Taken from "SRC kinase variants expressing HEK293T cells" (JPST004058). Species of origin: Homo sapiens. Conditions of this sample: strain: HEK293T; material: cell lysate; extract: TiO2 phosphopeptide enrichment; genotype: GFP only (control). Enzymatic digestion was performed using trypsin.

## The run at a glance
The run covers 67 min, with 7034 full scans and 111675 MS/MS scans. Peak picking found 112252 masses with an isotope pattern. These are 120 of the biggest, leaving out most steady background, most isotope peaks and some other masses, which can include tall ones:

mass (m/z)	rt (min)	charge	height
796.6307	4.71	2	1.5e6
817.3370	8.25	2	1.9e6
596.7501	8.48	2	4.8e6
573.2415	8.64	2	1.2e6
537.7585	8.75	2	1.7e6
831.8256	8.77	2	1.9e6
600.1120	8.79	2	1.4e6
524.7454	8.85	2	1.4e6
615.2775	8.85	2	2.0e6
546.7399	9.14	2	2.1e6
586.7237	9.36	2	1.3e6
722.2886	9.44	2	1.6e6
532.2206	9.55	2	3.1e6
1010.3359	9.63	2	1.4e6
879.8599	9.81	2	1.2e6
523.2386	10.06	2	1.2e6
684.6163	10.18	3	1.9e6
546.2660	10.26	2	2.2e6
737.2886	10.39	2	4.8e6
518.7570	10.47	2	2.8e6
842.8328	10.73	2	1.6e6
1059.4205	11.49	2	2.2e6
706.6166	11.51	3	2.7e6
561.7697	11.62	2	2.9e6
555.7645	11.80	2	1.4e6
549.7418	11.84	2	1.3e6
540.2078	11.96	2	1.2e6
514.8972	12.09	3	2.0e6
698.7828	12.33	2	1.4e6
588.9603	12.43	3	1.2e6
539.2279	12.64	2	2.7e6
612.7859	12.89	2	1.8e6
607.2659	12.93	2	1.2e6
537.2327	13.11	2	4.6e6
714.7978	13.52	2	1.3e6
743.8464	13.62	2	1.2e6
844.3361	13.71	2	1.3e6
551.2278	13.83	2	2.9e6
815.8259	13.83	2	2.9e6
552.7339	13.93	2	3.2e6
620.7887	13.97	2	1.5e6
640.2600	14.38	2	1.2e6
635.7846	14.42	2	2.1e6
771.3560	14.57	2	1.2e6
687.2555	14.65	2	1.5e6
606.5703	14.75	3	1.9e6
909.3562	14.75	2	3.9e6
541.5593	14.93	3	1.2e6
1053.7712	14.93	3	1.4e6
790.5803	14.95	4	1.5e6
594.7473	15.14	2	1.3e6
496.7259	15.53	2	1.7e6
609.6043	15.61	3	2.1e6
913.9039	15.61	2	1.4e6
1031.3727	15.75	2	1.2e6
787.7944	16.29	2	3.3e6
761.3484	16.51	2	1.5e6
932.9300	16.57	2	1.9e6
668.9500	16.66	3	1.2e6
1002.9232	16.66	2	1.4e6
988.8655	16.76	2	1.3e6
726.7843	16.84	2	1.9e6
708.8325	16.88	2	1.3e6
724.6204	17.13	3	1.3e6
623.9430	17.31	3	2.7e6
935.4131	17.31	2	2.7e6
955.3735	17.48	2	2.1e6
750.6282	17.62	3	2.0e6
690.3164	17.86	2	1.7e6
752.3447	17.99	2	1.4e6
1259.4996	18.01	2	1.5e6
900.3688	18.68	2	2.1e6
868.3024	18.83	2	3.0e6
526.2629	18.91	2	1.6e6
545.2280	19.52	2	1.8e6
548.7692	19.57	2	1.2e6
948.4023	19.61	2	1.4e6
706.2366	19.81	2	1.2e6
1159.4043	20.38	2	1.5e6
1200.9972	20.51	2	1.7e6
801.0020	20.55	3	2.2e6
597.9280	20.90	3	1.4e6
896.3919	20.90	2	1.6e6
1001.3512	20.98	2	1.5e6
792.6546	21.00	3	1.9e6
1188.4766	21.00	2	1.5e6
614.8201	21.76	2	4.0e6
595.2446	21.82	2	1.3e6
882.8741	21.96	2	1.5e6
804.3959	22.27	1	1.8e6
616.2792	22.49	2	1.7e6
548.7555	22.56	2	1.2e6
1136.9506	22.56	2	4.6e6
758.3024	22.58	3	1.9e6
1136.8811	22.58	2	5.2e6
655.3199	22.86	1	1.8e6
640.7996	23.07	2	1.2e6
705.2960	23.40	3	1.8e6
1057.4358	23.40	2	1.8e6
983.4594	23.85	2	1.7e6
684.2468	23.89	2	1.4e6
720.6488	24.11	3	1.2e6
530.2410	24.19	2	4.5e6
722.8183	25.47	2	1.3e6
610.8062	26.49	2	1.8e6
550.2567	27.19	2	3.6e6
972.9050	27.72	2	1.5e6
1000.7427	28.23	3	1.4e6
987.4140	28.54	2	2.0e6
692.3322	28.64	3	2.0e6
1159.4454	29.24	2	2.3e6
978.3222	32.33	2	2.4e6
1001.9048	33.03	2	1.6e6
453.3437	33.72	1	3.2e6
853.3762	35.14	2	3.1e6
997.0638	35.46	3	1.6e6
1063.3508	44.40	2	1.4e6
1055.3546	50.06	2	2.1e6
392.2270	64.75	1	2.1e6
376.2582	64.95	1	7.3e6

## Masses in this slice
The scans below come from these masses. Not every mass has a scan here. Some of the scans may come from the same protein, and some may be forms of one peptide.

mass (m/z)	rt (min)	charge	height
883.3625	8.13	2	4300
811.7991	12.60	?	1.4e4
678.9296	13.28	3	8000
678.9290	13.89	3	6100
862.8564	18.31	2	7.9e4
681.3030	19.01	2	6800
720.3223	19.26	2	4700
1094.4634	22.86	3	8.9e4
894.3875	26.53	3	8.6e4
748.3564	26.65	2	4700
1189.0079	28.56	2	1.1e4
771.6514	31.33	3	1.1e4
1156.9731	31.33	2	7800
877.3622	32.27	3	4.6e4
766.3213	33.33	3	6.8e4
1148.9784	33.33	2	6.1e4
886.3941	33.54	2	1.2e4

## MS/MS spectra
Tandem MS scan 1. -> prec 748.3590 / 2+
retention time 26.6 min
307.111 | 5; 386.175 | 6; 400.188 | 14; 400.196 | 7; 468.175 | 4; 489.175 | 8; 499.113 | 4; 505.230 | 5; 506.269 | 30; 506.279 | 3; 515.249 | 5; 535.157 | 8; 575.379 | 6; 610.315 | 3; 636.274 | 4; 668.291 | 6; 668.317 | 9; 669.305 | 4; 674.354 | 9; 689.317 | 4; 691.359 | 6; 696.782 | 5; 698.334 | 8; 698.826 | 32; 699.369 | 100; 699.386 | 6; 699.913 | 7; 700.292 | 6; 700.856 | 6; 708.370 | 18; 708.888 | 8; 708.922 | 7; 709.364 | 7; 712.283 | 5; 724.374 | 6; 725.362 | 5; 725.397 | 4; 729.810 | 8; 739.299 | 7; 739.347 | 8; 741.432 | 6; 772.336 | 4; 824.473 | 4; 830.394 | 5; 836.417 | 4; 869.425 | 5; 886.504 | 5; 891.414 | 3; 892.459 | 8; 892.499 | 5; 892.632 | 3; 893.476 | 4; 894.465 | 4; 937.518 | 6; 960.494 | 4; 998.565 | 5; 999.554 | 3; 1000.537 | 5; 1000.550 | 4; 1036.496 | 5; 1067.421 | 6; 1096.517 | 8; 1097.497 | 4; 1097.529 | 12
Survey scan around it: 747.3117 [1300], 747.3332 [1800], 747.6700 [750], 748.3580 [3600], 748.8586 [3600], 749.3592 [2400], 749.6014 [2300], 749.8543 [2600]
Fragment assignments:
| m/z | ion |
|---|---|
| 506.269 | y4 |
| 772.336 | y6 |
| 1096.517 | y9 |
| 400.196 | b3 |
| 724.374 | b6 |
| 674.354 | y6-H3PO4 |
| 892.459 | b8-H3PO4 |
| 699.369 | prec-H3PO4 2+ |
| 739.347 | prec-H2O 2+ |
Ranked matches: {"RQDPQVVS(+79.97)PFSR": "highly likely, 90%"}

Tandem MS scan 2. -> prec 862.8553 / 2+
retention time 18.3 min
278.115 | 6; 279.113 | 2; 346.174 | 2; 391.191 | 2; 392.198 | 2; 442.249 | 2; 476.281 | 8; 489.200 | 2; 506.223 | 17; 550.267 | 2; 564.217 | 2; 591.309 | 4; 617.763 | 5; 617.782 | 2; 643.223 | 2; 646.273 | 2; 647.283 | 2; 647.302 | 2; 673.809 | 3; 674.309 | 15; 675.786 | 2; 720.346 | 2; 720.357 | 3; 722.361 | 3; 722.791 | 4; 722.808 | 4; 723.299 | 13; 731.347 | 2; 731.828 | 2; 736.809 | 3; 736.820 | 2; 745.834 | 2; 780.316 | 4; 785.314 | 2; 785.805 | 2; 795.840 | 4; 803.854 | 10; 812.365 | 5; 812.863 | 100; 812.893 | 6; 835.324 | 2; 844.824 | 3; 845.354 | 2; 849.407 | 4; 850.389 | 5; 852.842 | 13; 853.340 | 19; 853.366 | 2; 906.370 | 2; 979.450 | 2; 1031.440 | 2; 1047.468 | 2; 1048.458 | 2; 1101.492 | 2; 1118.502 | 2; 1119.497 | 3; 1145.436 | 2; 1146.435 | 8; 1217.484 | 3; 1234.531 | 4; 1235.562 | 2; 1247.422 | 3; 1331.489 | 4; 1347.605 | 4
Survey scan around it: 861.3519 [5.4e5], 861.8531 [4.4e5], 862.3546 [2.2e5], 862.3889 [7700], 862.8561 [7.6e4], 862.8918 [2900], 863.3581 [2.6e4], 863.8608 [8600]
Fragment assignments:
| m/z | ion |
|---|---|
| 1234.531 | y11 |
| 617.763 | y11 2+ |
| 835.324 | b7 |
| 1217.484 | y11-NH3 |
| 785.314 | y14-H2O 2+ |
| 785.805 | y14-NH3 2+ |
Ranked matches: {"HSHESQEGPC(+57.02)GTQDR": "less likely, 25%"}

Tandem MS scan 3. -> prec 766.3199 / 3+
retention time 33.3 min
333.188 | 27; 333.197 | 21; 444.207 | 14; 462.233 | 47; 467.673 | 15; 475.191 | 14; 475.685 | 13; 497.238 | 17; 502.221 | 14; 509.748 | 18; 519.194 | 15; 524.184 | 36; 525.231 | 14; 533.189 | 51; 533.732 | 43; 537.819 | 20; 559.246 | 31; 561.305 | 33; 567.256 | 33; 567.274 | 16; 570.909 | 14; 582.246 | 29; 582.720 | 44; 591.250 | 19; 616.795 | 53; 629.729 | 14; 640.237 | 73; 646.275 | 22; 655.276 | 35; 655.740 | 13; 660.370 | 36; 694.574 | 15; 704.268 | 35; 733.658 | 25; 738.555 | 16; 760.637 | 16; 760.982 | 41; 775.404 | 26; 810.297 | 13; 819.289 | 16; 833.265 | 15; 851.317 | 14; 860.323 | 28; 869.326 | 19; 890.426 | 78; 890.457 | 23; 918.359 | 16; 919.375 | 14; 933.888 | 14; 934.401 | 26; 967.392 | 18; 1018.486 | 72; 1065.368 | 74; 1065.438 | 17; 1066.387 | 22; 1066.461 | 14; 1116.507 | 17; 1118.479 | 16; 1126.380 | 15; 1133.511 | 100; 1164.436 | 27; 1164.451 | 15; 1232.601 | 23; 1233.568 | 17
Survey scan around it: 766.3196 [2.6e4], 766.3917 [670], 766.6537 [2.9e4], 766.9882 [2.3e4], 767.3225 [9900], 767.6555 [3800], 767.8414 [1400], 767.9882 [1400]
Fragment assignments:
| m/z | ion |
|---|---|
| 333.188 | y2 |
| 462.233 | y3 |
| 561.305 | y4 |
| 660.370 | y5 |
| 775.404 | y6 |
| 890.426 | y7 |
| 1018.486 | y8 |
| 509.748 | y8 2+ |
| 1133.511 | y9 |
| 567.256 | y9 2+ |
| 1232.601 | y10 |
| 616.795 | y10 2+ |
| 567.274 | b5 |
| 1065.368 | b9 |
| 533.189 | b9 2+ |
| 1164.436 | b10 |
| 582.720 | b10 2+ |
| 640.237 | b11 2+ |
| 704.268 | b12 2+ |
| 819.289 | b14 2+ |
| 918.359 | b16 2+ |
| 967.392 | b9-H3PO4 |
| 524.184 | b9-H2O 2+ |
| 1066.461 | b10-H3PO4 |
| 533.732 | b10-H3PO4 2+ |
| 591.250 | b11-H3PO4 2+ |
| 655.276 | b12-H3PO4 2+ |
| 810.297 | b14-H2O 2+ |
| 860.323 | b15-NH3 2+ |
| 933.888 | b17-H3PO4 2+ |
| 733.658 | prec-H3PO4 3+ |
| 760.637 | prec-NH3 3+ |
Ranked matches: {"LMHNAS(+79.97)DSEVDQDDVVEWK": "highly likely, 90%", "LMHNASDS(+79.97)EVDQDDVVEWK": "less likely, 10%"}

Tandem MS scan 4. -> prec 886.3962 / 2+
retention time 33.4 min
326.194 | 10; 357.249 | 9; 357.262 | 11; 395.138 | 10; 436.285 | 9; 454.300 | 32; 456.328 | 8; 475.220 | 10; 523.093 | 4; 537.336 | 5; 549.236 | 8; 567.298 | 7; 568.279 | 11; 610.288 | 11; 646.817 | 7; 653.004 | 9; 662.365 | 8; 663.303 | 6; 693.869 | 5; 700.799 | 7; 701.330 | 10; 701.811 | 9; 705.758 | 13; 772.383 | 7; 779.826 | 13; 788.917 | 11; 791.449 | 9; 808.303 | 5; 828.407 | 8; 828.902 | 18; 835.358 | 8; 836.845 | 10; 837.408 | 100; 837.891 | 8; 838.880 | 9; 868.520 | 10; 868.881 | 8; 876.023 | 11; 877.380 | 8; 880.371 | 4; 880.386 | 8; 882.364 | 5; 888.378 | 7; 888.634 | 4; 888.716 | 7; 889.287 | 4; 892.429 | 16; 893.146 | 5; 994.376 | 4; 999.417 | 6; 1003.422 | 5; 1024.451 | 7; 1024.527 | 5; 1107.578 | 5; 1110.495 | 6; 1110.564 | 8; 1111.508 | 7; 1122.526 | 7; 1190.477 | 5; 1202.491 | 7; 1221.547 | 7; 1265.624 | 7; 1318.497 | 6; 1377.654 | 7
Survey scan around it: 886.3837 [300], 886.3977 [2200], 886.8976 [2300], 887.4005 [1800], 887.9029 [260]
Fragment assignments:
| m/z | ion |
|---|---|
| 357.249 | y3 |
| 454.300 | y4 |
| 892.429 | y8 |
| 1110.495 | y10 |
| 1377.654 | y13 |
| 395.138 | b3 |
| 880.371 | b8 |
| 1318.497 | b12 |
| 837.408 | prec-H3PO4 2+ |
| 877.380 | prec-H2O 2+ |
Ranked matches: {"RAS(+79.97)PGLSMPSSS(+79.97)PPIK": "about even, 55%", "RAS(+79.97)PGLSMPS(+79.97)SSPPIK": "less likely, 15%", "RAS(+79.97)PGLSMPSS(+79.97)SPPIK": "less likely, 15%"}

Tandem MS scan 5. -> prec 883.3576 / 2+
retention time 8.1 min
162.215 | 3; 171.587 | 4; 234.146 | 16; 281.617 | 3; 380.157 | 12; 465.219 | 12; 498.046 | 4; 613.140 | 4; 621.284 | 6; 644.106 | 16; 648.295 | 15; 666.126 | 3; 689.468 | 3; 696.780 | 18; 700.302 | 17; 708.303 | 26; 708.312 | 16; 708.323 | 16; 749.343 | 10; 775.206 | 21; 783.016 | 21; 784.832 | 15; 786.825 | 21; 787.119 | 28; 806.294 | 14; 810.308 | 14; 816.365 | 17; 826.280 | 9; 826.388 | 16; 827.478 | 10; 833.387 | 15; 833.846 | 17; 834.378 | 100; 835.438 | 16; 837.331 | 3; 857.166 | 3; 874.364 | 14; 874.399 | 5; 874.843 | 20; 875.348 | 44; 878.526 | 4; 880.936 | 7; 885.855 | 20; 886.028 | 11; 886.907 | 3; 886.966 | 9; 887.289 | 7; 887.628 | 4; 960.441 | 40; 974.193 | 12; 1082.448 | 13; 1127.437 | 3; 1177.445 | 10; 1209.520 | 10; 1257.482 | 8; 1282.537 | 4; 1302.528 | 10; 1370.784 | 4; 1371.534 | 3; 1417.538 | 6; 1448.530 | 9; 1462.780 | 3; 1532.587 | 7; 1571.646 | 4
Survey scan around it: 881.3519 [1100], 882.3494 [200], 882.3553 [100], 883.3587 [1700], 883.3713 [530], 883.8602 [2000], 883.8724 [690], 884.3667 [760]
Fragment assignments:
| m/z | ion |
|---|---|
| 234.146 | y2 |
| 648.295 | y6 |
| 749.343 | y7 |
| 960.441 | y9 |
| 1127.437 | y10 |
| 1571.646 | y15 |
| 465.219 | b5 |
| 806.294 | b8 |
| 1417.538 | b14 |
| 1532.587 | b15 |
| 810.308 | b16 2+ |
| 621.284 | b7-H2O |
| 708.303 | b8-H3PO4 |
| 834.378 | prec-H3PO4 2+ |
| 874.364 | prec-H2O 2+ |
| 874.843 | prec-NH3 2+ |
Ranked matches: {"HGGVNSSS(+79.97)PNTGNQDSK": "highly likely, 90%", "HGGVNS(+79.97)SSPNTGNQDSK": "less likely, 5%"}

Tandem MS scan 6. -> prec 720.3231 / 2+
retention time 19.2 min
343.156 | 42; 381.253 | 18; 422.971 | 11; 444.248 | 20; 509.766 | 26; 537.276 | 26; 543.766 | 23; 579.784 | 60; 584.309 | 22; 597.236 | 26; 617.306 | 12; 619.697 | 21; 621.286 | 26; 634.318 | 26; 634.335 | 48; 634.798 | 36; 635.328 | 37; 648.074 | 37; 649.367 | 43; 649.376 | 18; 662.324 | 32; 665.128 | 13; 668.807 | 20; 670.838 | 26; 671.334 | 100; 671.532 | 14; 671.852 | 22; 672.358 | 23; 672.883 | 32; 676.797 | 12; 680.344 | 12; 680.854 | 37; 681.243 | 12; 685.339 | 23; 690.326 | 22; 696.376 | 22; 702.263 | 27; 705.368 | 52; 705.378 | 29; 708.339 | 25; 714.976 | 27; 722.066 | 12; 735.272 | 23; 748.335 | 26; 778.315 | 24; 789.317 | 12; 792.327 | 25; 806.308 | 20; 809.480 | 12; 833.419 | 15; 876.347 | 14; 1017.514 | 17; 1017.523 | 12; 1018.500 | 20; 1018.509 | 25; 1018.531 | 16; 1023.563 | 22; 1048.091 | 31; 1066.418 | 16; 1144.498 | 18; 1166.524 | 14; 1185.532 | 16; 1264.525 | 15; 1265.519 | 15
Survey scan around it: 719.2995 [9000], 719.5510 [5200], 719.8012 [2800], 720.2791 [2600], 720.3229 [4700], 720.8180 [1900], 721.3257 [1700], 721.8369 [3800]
Fragment assignments:
| m/z | ion |
|---|---|
| 537.276 | y4 |
| 634.335 | y5 |
| 705.368 | y6 |
| 833.419 | y7 |
| 1017.514 | y9 |
| 676.797 | y12 2+ |
| 735.272 | b7 |
| 806.308 | b8 |
| 1066.418 | b10 |
| 1265.519 | b12 |
| 617.306 | y5-NH3 |
| 543.766 | y10-H3PO4 2+ |
| 708.339 | b8-H3PO4 |
| 778.315 | a8 |
| 671.334 | prec-H3PO4 2+ |
Ranked matches: {"SPAS(+79.97)PSQAPYAQR": "highly likely, 90%", "S(+79.97)PASPSQAPYAQR": "less likely, 5%"}

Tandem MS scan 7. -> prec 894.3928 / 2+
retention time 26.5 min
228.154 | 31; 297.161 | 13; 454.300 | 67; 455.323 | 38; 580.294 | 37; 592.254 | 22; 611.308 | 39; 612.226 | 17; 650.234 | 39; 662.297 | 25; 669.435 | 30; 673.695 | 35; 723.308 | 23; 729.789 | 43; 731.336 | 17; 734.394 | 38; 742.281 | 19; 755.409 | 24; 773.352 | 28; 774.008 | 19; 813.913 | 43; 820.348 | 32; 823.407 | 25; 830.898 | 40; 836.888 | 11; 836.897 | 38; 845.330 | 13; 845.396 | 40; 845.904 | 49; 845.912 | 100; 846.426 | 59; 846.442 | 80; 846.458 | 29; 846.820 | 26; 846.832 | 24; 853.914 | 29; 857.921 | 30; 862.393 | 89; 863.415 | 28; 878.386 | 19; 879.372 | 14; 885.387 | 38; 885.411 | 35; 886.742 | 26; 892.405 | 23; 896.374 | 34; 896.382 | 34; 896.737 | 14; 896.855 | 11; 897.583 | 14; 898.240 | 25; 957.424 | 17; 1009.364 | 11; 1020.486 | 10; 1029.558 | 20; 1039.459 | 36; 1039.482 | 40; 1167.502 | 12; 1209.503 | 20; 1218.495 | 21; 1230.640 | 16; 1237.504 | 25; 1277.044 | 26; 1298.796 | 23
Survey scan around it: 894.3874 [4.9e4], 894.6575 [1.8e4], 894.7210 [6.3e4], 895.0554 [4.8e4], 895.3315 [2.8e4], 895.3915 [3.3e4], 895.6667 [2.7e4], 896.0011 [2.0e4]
Fragment assignments:
| m/z | ion |
|---|---|
| 454.300 | y4 |
| 892.405 | y8 |
| 1039.459 | y9 |
| 662.297 | b6 |
| 896.374 | b8 |
| 1167.502 | b11 |
| 731.336 | b7-H2O |
| 845.396 | prec-H3PO4 2+ |
| 862.393 | prec-CH4SO 2+ |
| 885.387 | prec-H2O 2+ |
| 845.904 | prec-H3PO4 2+ iso1 |
Ranked matches: {"RAS(+79.97)PGLSM(+15.99)PSSS(+79.97)PPIK": "more likely than not, 70%", "RAS(+79.97)PGLSM(+15.99)PSS(+79.97)SPPIK": "less likely, 10%"}

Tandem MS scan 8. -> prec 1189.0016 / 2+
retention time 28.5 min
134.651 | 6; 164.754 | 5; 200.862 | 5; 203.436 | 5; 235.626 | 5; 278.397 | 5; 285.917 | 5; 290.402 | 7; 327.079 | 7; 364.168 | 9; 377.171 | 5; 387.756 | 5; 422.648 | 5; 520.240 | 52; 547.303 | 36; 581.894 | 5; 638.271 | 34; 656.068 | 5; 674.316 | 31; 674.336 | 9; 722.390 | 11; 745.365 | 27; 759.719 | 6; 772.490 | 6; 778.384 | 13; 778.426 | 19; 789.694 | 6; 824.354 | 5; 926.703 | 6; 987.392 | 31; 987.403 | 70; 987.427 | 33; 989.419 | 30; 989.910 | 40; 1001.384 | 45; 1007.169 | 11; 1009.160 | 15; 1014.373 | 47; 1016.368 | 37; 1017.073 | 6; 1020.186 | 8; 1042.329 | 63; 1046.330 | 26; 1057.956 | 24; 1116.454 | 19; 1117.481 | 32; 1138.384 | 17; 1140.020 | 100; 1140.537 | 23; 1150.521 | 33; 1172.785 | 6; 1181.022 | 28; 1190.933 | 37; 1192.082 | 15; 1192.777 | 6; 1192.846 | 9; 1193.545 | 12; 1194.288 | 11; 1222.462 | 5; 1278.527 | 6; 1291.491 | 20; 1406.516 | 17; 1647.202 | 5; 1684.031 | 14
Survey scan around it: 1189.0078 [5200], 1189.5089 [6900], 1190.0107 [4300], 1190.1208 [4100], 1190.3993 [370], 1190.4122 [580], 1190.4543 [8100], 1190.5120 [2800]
Fragment assignments:
| m/z | ion |
|---|---|
| 547.303 | y5 |
| 778.384 | y8 |
| 520.240 | b5 |
| 745.365 | b7 |
| 674.336 | y7-NH3 |
| 1140.020 | prec-H3PO4 2+ |
Ranked matches: {"SPAYTPQNLDSES(+79.97)ESGSSIAEK": "less likely, 30%", "SPAYTPQNLDS(+79.97)ESESGSSIAEK": "less likely, 25%"}

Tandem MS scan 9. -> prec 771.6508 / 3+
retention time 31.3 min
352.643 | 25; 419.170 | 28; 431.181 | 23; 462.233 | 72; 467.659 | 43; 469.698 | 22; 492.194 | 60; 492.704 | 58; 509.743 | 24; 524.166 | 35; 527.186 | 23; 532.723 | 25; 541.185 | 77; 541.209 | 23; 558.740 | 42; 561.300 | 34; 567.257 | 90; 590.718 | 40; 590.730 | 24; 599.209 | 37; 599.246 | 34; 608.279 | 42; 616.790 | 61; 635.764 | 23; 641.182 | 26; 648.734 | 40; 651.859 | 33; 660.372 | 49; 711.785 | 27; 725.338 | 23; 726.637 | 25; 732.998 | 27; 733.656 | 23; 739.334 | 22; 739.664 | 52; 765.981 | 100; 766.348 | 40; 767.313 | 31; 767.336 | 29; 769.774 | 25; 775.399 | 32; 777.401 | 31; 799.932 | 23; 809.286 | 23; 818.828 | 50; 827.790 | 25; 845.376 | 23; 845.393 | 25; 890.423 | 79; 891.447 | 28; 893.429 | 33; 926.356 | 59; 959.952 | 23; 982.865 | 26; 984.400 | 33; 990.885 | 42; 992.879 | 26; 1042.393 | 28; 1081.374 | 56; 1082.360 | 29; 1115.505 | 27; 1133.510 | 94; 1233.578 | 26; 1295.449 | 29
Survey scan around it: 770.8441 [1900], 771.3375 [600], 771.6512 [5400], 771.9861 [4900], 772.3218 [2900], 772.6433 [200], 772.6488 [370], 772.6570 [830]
Compared with scan 3, the neutral mass is about 15.99 Da heavier. Recurring here: that scan's y4, y5, y6, y7, y8 2+, y9, y9 2+ and y10 2+. Moved by the same mass, divided by the ion's charge: that scan's b9 to 1081.374, b9 2+ to 541.185, b10 2+ to 590.718, b16 2+ to 926.356.
Fragment assignments:
| m/z | ion |
|---|---|
| 462.233 | y3 |
| 561.300 | y4 |
| 660.372 | y5 |
| 775.399 | y6 |
| 890.423 | y7 |
| 509.743 | y8 2+ |
| 1133.510 | y9 |
| 567.257 | y9 2+ |
| 616.790 | y10 2+ |
| 1081.374 | b9 |
| 541.185 | b9 2+ |
| 590.718 | b10 2+ |
| 1295.449 | b11 |
| 769.774 | b13 2+ |
| 926.356 | b16 2+ |
| 990.885 | b17 2+ |
| 1115.505 | y9-H2O |
| 558.740 | y9-NH3 2+ |
| 608.279 | y10-NH3 2+ |
| 767.313 | b7-H3PO4 |
| 467.659 | b8-H2O 2+ |
| 492.194 | b9-H3PO4 2+ |
| 599.246 | b11-H3PO4 2+ |
| 765.981 | prec-NH3 3+ |
Ranked matches: {"LM(+15.99)HNAS(+79.97)DSEVDQDDVVEWK": "highly likely, 85%", "LM(+15.99)HNASDS(+79.97)EVDQDDVVEWK": "less likely, 10%"}

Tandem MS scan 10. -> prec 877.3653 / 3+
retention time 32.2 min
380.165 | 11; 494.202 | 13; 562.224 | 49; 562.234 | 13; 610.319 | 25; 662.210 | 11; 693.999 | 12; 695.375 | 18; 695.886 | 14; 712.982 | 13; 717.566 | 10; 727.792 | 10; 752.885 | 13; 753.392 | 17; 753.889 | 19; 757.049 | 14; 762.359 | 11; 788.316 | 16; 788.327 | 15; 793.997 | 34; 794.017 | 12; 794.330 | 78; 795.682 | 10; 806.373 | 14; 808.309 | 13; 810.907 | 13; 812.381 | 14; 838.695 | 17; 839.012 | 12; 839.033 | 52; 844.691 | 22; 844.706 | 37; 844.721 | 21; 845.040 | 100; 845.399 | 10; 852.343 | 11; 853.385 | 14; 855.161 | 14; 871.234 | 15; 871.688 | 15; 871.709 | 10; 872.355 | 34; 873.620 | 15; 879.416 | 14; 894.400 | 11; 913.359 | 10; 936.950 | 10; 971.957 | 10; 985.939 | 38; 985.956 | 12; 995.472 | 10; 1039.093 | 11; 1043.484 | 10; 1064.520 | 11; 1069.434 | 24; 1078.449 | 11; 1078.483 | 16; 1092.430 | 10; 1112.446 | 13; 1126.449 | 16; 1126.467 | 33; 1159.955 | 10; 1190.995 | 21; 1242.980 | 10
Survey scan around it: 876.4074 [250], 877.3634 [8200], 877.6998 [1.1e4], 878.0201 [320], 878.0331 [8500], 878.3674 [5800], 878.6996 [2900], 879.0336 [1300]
Fragment assignments:
| m/z | ion |
|---|---|
| 853.385 | y7 |
| 610.319 | y10 2+ |
| 695.375 | y12 2+ |
| 752.885 | y13 2+ |
| 985.939 | y17 2+ |
| 1069.434 | y18 2+ |
| 1126.467 | y19 2+ |
| 793.997 | y20 3+ |
| 936.950 | y17-H3PO4 2+ |
| 562.224 | b5-H3PO4 |
| 1078.449 | b19-H3PO4 2+ |
| 844.706 | prec-H3PO4 3+ |
| 871.688 | prec-NH3 3+ |
| 753.392 | y13 2+ iso1 |
| 753.889 | y13 2+ iso2 |
| 794.330 | y20 3+ iso1 |
| 845.040 | prec-H3PO4 3+ iso1 |
Ranked matches: {"SYQNS(+79.97)PSS(+79.97)DDGIRPLPEYSTEK": "about even, 50%", "SYQNS(+79.97)PS(+79.97)SDDGIRPLPEYSTEK": "less likely, 35%"}

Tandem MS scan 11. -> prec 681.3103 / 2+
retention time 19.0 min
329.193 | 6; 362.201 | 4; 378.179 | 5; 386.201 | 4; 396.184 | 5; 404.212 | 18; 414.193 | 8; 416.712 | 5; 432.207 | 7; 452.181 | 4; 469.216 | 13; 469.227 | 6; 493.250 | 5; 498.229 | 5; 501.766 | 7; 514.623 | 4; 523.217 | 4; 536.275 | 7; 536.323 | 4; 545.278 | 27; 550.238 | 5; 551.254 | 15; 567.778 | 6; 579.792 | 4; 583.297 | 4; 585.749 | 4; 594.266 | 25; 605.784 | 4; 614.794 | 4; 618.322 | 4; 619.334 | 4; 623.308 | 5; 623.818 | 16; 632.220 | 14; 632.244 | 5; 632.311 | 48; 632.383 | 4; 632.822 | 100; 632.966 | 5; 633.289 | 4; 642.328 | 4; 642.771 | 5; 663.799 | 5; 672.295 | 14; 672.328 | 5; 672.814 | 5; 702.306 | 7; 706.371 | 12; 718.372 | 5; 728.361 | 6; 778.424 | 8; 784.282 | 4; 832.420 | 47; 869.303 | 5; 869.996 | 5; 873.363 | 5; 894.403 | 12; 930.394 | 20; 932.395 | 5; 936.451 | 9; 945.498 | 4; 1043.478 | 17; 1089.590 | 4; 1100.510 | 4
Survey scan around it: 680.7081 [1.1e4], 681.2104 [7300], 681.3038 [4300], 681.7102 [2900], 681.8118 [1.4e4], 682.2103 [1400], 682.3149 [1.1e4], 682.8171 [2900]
Fragment assignments:
| m/z | ion |
|---|---|
| 362.201 | y3 |
| 619.334 | y6 |
| 706.371 | y7 |
| 873.363 | y8 |
| 930.394 | y9 |
| 1043.478 | y10 |
| 1100.510 | y11 |
| 594.266 | y12 2+ |
| 432.207 | b5 |
| 832.420 | y9-H3PO4 |
| 416.712 | y9-H3PO4 2+ |
| 945.498 | y10-H3PO4 |
| 501.766 | y11-H3PO4 2+ |
| 545.278 | y12-H3PO4 2+ |
| 585.749 | y12-NH3 2+ |
| 414.193 | b5-H2O |
| 702.306 | b9-H3PO4 |
| 869.303 | b10-H2O |
| 404.212 | a5 |
| 632.311 | prec-H3PO4 2+ |
| 672.295 | prec-H2O 2+ |
Ranked matches: {"SSSGLGS(+79.97)SGSLSQK": "highly likely, 90%"}

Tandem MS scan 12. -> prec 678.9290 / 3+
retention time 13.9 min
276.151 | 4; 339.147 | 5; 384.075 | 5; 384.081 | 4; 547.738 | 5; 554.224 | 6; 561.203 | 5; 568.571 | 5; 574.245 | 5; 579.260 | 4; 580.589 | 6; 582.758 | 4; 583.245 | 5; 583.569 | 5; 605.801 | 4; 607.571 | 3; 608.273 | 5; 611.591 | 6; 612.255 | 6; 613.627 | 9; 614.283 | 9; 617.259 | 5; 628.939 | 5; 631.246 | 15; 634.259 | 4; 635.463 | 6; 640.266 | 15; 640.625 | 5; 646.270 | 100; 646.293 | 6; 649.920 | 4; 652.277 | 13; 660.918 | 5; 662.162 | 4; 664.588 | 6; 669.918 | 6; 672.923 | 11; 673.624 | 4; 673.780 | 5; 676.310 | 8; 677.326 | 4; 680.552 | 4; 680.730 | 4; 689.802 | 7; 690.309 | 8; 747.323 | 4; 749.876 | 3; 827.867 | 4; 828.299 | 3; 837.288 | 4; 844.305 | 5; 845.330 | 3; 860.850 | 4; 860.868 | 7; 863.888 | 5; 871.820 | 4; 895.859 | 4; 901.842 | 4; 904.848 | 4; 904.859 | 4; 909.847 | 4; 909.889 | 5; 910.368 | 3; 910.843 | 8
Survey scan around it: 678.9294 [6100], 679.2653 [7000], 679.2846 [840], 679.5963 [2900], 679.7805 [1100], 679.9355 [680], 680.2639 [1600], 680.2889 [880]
Fragment assignments:
| m/z | ion |
|---|---|
| 276.151 | y2 |
| 579.260 | y5 |
| 676.310 | y6 |
| 689.802 | y11 2+ |
| 747.323 | y12 2+ |
| 909.847 | y15 2+ |
| 649.920 | y16 3+ |
| 384.081 | b3 |
| 860.868 | y15-H3PO4 2+ |
| 547.738 | b10-H3PO4 2+ |
| 631.246 | b11-H3PO4 2+ |
| 828.299 | b14-NH3 2+ |
| 895.859 | b16-H3PO4 2+ |
| 646.270 | prec-H3PO4 3+ |
| 672.923 | prec-H2O 3+ |
| 690.309 | y11 2+ iso1 |
Ranked matches: {"SES(+79.97)GTDLREHS(+79.97)PSESEK": "more likely than not, 75%", "SESGT(+79.97)DLREHS(+79.97)PSESEK": "less likely, 15%", "S(+79.97)ESGTDLREHS(+79.97)PSESEK": "less likely, 10%"}

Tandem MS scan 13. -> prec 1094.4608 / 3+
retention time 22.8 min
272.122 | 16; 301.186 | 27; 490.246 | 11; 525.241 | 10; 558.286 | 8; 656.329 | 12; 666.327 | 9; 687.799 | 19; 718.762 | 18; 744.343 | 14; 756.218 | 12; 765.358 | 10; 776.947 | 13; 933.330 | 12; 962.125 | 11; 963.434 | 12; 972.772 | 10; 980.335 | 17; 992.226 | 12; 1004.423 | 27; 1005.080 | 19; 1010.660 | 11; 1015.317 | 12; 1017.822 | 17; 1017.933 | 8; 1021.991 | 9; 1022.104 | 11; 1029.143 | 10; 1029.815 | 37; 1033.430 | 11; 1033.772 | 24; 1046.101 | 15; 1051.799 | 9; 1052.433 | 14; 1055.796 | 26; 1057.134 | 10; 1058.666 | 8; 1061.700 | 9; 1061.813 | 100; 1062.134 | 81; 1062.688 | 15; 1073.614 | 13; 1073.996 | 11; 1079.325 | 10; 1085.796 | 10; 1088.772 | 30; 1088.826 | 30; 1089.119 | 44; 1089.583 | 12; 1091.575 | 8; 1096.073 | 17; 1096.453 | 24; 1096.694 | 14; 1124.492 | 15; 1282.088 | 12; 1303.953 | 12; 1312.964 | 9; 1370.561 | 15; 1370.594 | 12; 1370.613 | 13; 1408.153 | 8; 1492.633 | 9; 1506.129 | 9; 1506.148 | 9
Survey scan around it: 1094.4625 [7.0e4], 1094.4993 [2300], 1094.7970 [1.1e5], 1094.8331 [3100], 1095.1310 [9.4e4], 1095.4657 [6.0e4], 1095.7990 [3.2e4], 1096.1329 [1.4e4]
Fragment assignments: -
Ranked matches: unidentified

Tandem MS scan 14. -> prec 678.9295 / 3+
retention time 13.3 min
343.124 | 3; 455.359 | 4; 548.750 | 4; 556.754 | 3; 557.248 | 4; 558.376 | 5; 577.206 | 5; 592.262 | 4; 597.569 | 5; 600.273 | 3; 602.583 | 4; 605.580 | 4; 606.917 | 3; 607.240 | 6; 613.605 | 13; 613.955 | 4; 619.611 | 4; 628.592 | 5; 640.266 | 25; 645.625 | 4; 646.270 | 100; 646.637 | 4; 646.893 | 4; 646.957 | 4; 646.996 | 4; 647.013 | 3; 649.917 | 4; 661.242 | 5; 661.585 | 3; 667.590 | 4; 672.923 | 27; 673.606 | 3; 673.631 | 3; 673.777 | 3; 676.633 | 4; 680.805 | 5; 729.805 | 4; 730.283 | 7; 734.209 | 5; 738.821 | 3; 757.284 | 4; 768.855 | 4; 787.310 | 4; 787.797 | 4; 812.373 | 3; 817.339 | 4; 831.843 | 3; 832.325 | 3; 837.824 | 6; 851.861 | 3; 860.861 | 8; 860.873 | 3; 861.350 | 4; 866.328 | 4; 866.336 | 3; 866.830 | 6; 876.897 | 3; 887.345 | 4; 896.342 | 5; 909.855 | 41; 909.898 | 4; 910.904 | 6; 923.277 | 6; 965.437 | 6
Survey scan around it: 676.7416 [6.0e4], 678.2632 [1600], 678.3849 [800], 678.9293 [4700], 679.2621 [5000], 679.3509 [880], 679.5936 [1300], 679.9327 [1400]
Fragment assignments:
| m/z | ion |
|---|---|
| 923.277 | y7 |
| 787.310 | y12 2+ |
| 837.824 | y13 2+ |
| 866.336 | y14 2+ |
| 909.855 | y15 2+ |
| 649.917 | y16 3+ |
| 577.206 | b6 |
| 556.754 | b10 2+ |
| 680.805 | y11-H3PO4 2+ |
| 817.339 | y14-H3PO4 2+ |
| 860.861 | y15-H3PO4 2+ |
| 343.124 | b4-H2O |
| 646.270 | prec-H3PO4 3+ |
| 672.923 | prec-H2O 3+ |
| 866.830 | y14 2+ iso1 |
Ranked matches: {"SESGTDLREHS(+79.97)PS(+79.97)ESEK": "about even, 45%", "SESGTDLREHS(+79.97)PSES(+79.97)EK": "less likely, 30%", "SESGTDLREHSPS(+79.97)ES(+79.97)EK": "less likely, 15%"}

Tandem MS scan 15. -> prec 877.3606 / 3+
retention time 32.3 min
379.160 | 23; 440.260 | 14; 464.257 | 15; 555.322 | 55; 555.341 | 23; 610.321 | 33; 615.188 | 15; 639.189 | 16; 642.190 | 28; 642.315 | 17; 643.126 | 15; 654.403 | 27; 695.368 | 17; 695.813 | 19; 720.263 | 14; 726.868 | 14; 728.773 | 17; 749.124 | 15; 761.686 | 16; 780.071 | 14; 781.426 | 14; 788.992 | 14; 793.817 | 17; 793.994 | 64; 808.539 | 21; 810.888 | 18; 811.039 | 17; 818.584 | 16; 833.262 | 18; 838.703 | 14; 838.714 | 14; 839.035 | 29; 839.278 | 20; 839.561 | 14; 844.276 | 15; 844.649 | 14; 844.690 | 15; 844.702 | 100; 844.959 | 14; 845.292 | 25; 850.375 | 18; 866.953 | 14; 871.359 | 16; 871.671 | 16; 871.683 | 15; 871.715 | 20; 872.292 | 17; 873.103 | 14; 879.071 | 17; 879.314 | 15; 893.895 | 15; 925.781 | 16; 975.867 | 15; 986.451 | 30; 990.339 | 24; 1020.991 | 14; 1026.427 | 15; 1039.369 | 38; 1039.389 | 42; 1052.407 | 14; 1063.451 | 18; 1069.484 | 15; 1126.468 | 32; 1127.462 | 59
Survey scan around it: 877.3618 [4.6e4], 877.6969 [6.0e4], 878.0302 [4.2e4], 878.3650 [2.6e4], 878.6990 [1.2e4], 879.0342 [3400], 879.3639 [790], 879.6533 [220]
Fragment assignments:
| m/z | ion |
|---|---|
| 610.321 | y10 2+ |
| 695.368 | y12 2+ |
| 893.895 | y15 2+ |
| 1126.468 | y19 2+ |
| 793.994 | y20 3+ |
| 379.160 | b3 |
| 844.276 | b7 |
| 1127.462 | b19 2+ |
| 642.190 | b5-H2O |
| 844.702 | prec-H3PO4 3+ |
| 871.359 | prec-H2O 3+ |
| 871.683 | prec-NH3 3+ |
Ranked matches: {"SYQNS(+79.97)PSS(+79.97)DDGIRPLPEYSTEK": "less likely, 30%", "SYQNS(+79.97)PSSDDGIRPLPEY(+79.97)STEK": "less likely, 5%", "SYQNS(+79.97)PS(+79.97)SDDGIRPLPEYSTEK": "less likely, 5%"}

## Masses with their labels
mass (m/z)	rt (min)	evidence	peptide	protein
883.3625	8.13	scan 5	HGGVNSSS(+79.97)PNTGNQDSK (site uncertain)	ATAT1
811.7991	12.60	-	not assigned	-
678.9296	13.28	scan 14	SESGTDLREHS(+79.97)PS(+79.97)ESEK (site uncertain)	NFX1
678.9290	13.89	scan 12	SES(+79.97)GTDLREHS(+79.97)PSESEK (site uncertain)	NFX1
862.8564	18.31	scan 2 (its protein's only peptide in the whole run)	HSHESQEGPC(+57.02)GTQDR (only a guess)	RPTN, if the peptide is right (rests on one peptide)
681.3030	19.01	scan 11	SSSGLGS(+79.97)SGSLSQK	MED1
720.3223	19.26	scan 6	SPAS(+79.97)PSQAPYAQR (site uncertain)	CPEB3
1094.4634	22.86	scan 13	not assigned	-
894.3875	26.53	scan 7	RAS(+79.97)PGLSM(+15.99)PSSS(+79.97)PPIK (uncertain)	KLF3, if the peptide is right
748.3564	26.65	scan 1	RQDPQVVS(+79.97)PFSR	NFX1
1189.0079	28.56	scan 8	SPAYTPQNLDSES(+79.97)ESGSSIAEK (only a guess)	MED1, if the peptide is right
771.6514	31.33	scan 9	LM(+15.99)HNAS(+79.97)DSEVDQDDVVEWK (site uncertain)	ADNP
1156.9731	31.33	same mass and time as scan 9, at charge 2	LM(+15.99)HNAS(+79.97)DSEVDQDDVVEWK (site uncertain)	ADNP
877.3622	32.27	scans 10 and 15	SYQNS(+79.97)PSS(+79.97)DDGIRPLPEYSTEK (site uncertain)	MED1
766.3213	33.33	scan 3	LMHNAS(+79.97)DSEVDQDDVVEWK (site uncertain)	ADNP
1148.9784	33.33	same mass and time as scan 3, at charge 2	LMHNAS(+79.97)DSEVDQDDVVEWK (site uncertain)	ADNP
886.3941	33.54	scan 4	RAS(+79.97)PGLSMPSSS(+79.97)PPIK (site uncertain)	KLF3

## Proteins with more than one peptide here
- Scans 1, 12 and 14: 2 peptides of Transcriptional repressor NF-X1 (NFX1, Q12986). These scans cover residues 140-156 and 319-330 of its 1120 residues.
- Scans 10 and 11: 2 peptides of Mediator of RNA polymerase II transcription subunit 1 (MED1, Q15648). These scans cover residues 1245-1258 and 1475-1496 of its 1581 residues. Scans 8 and 15 may belong here too.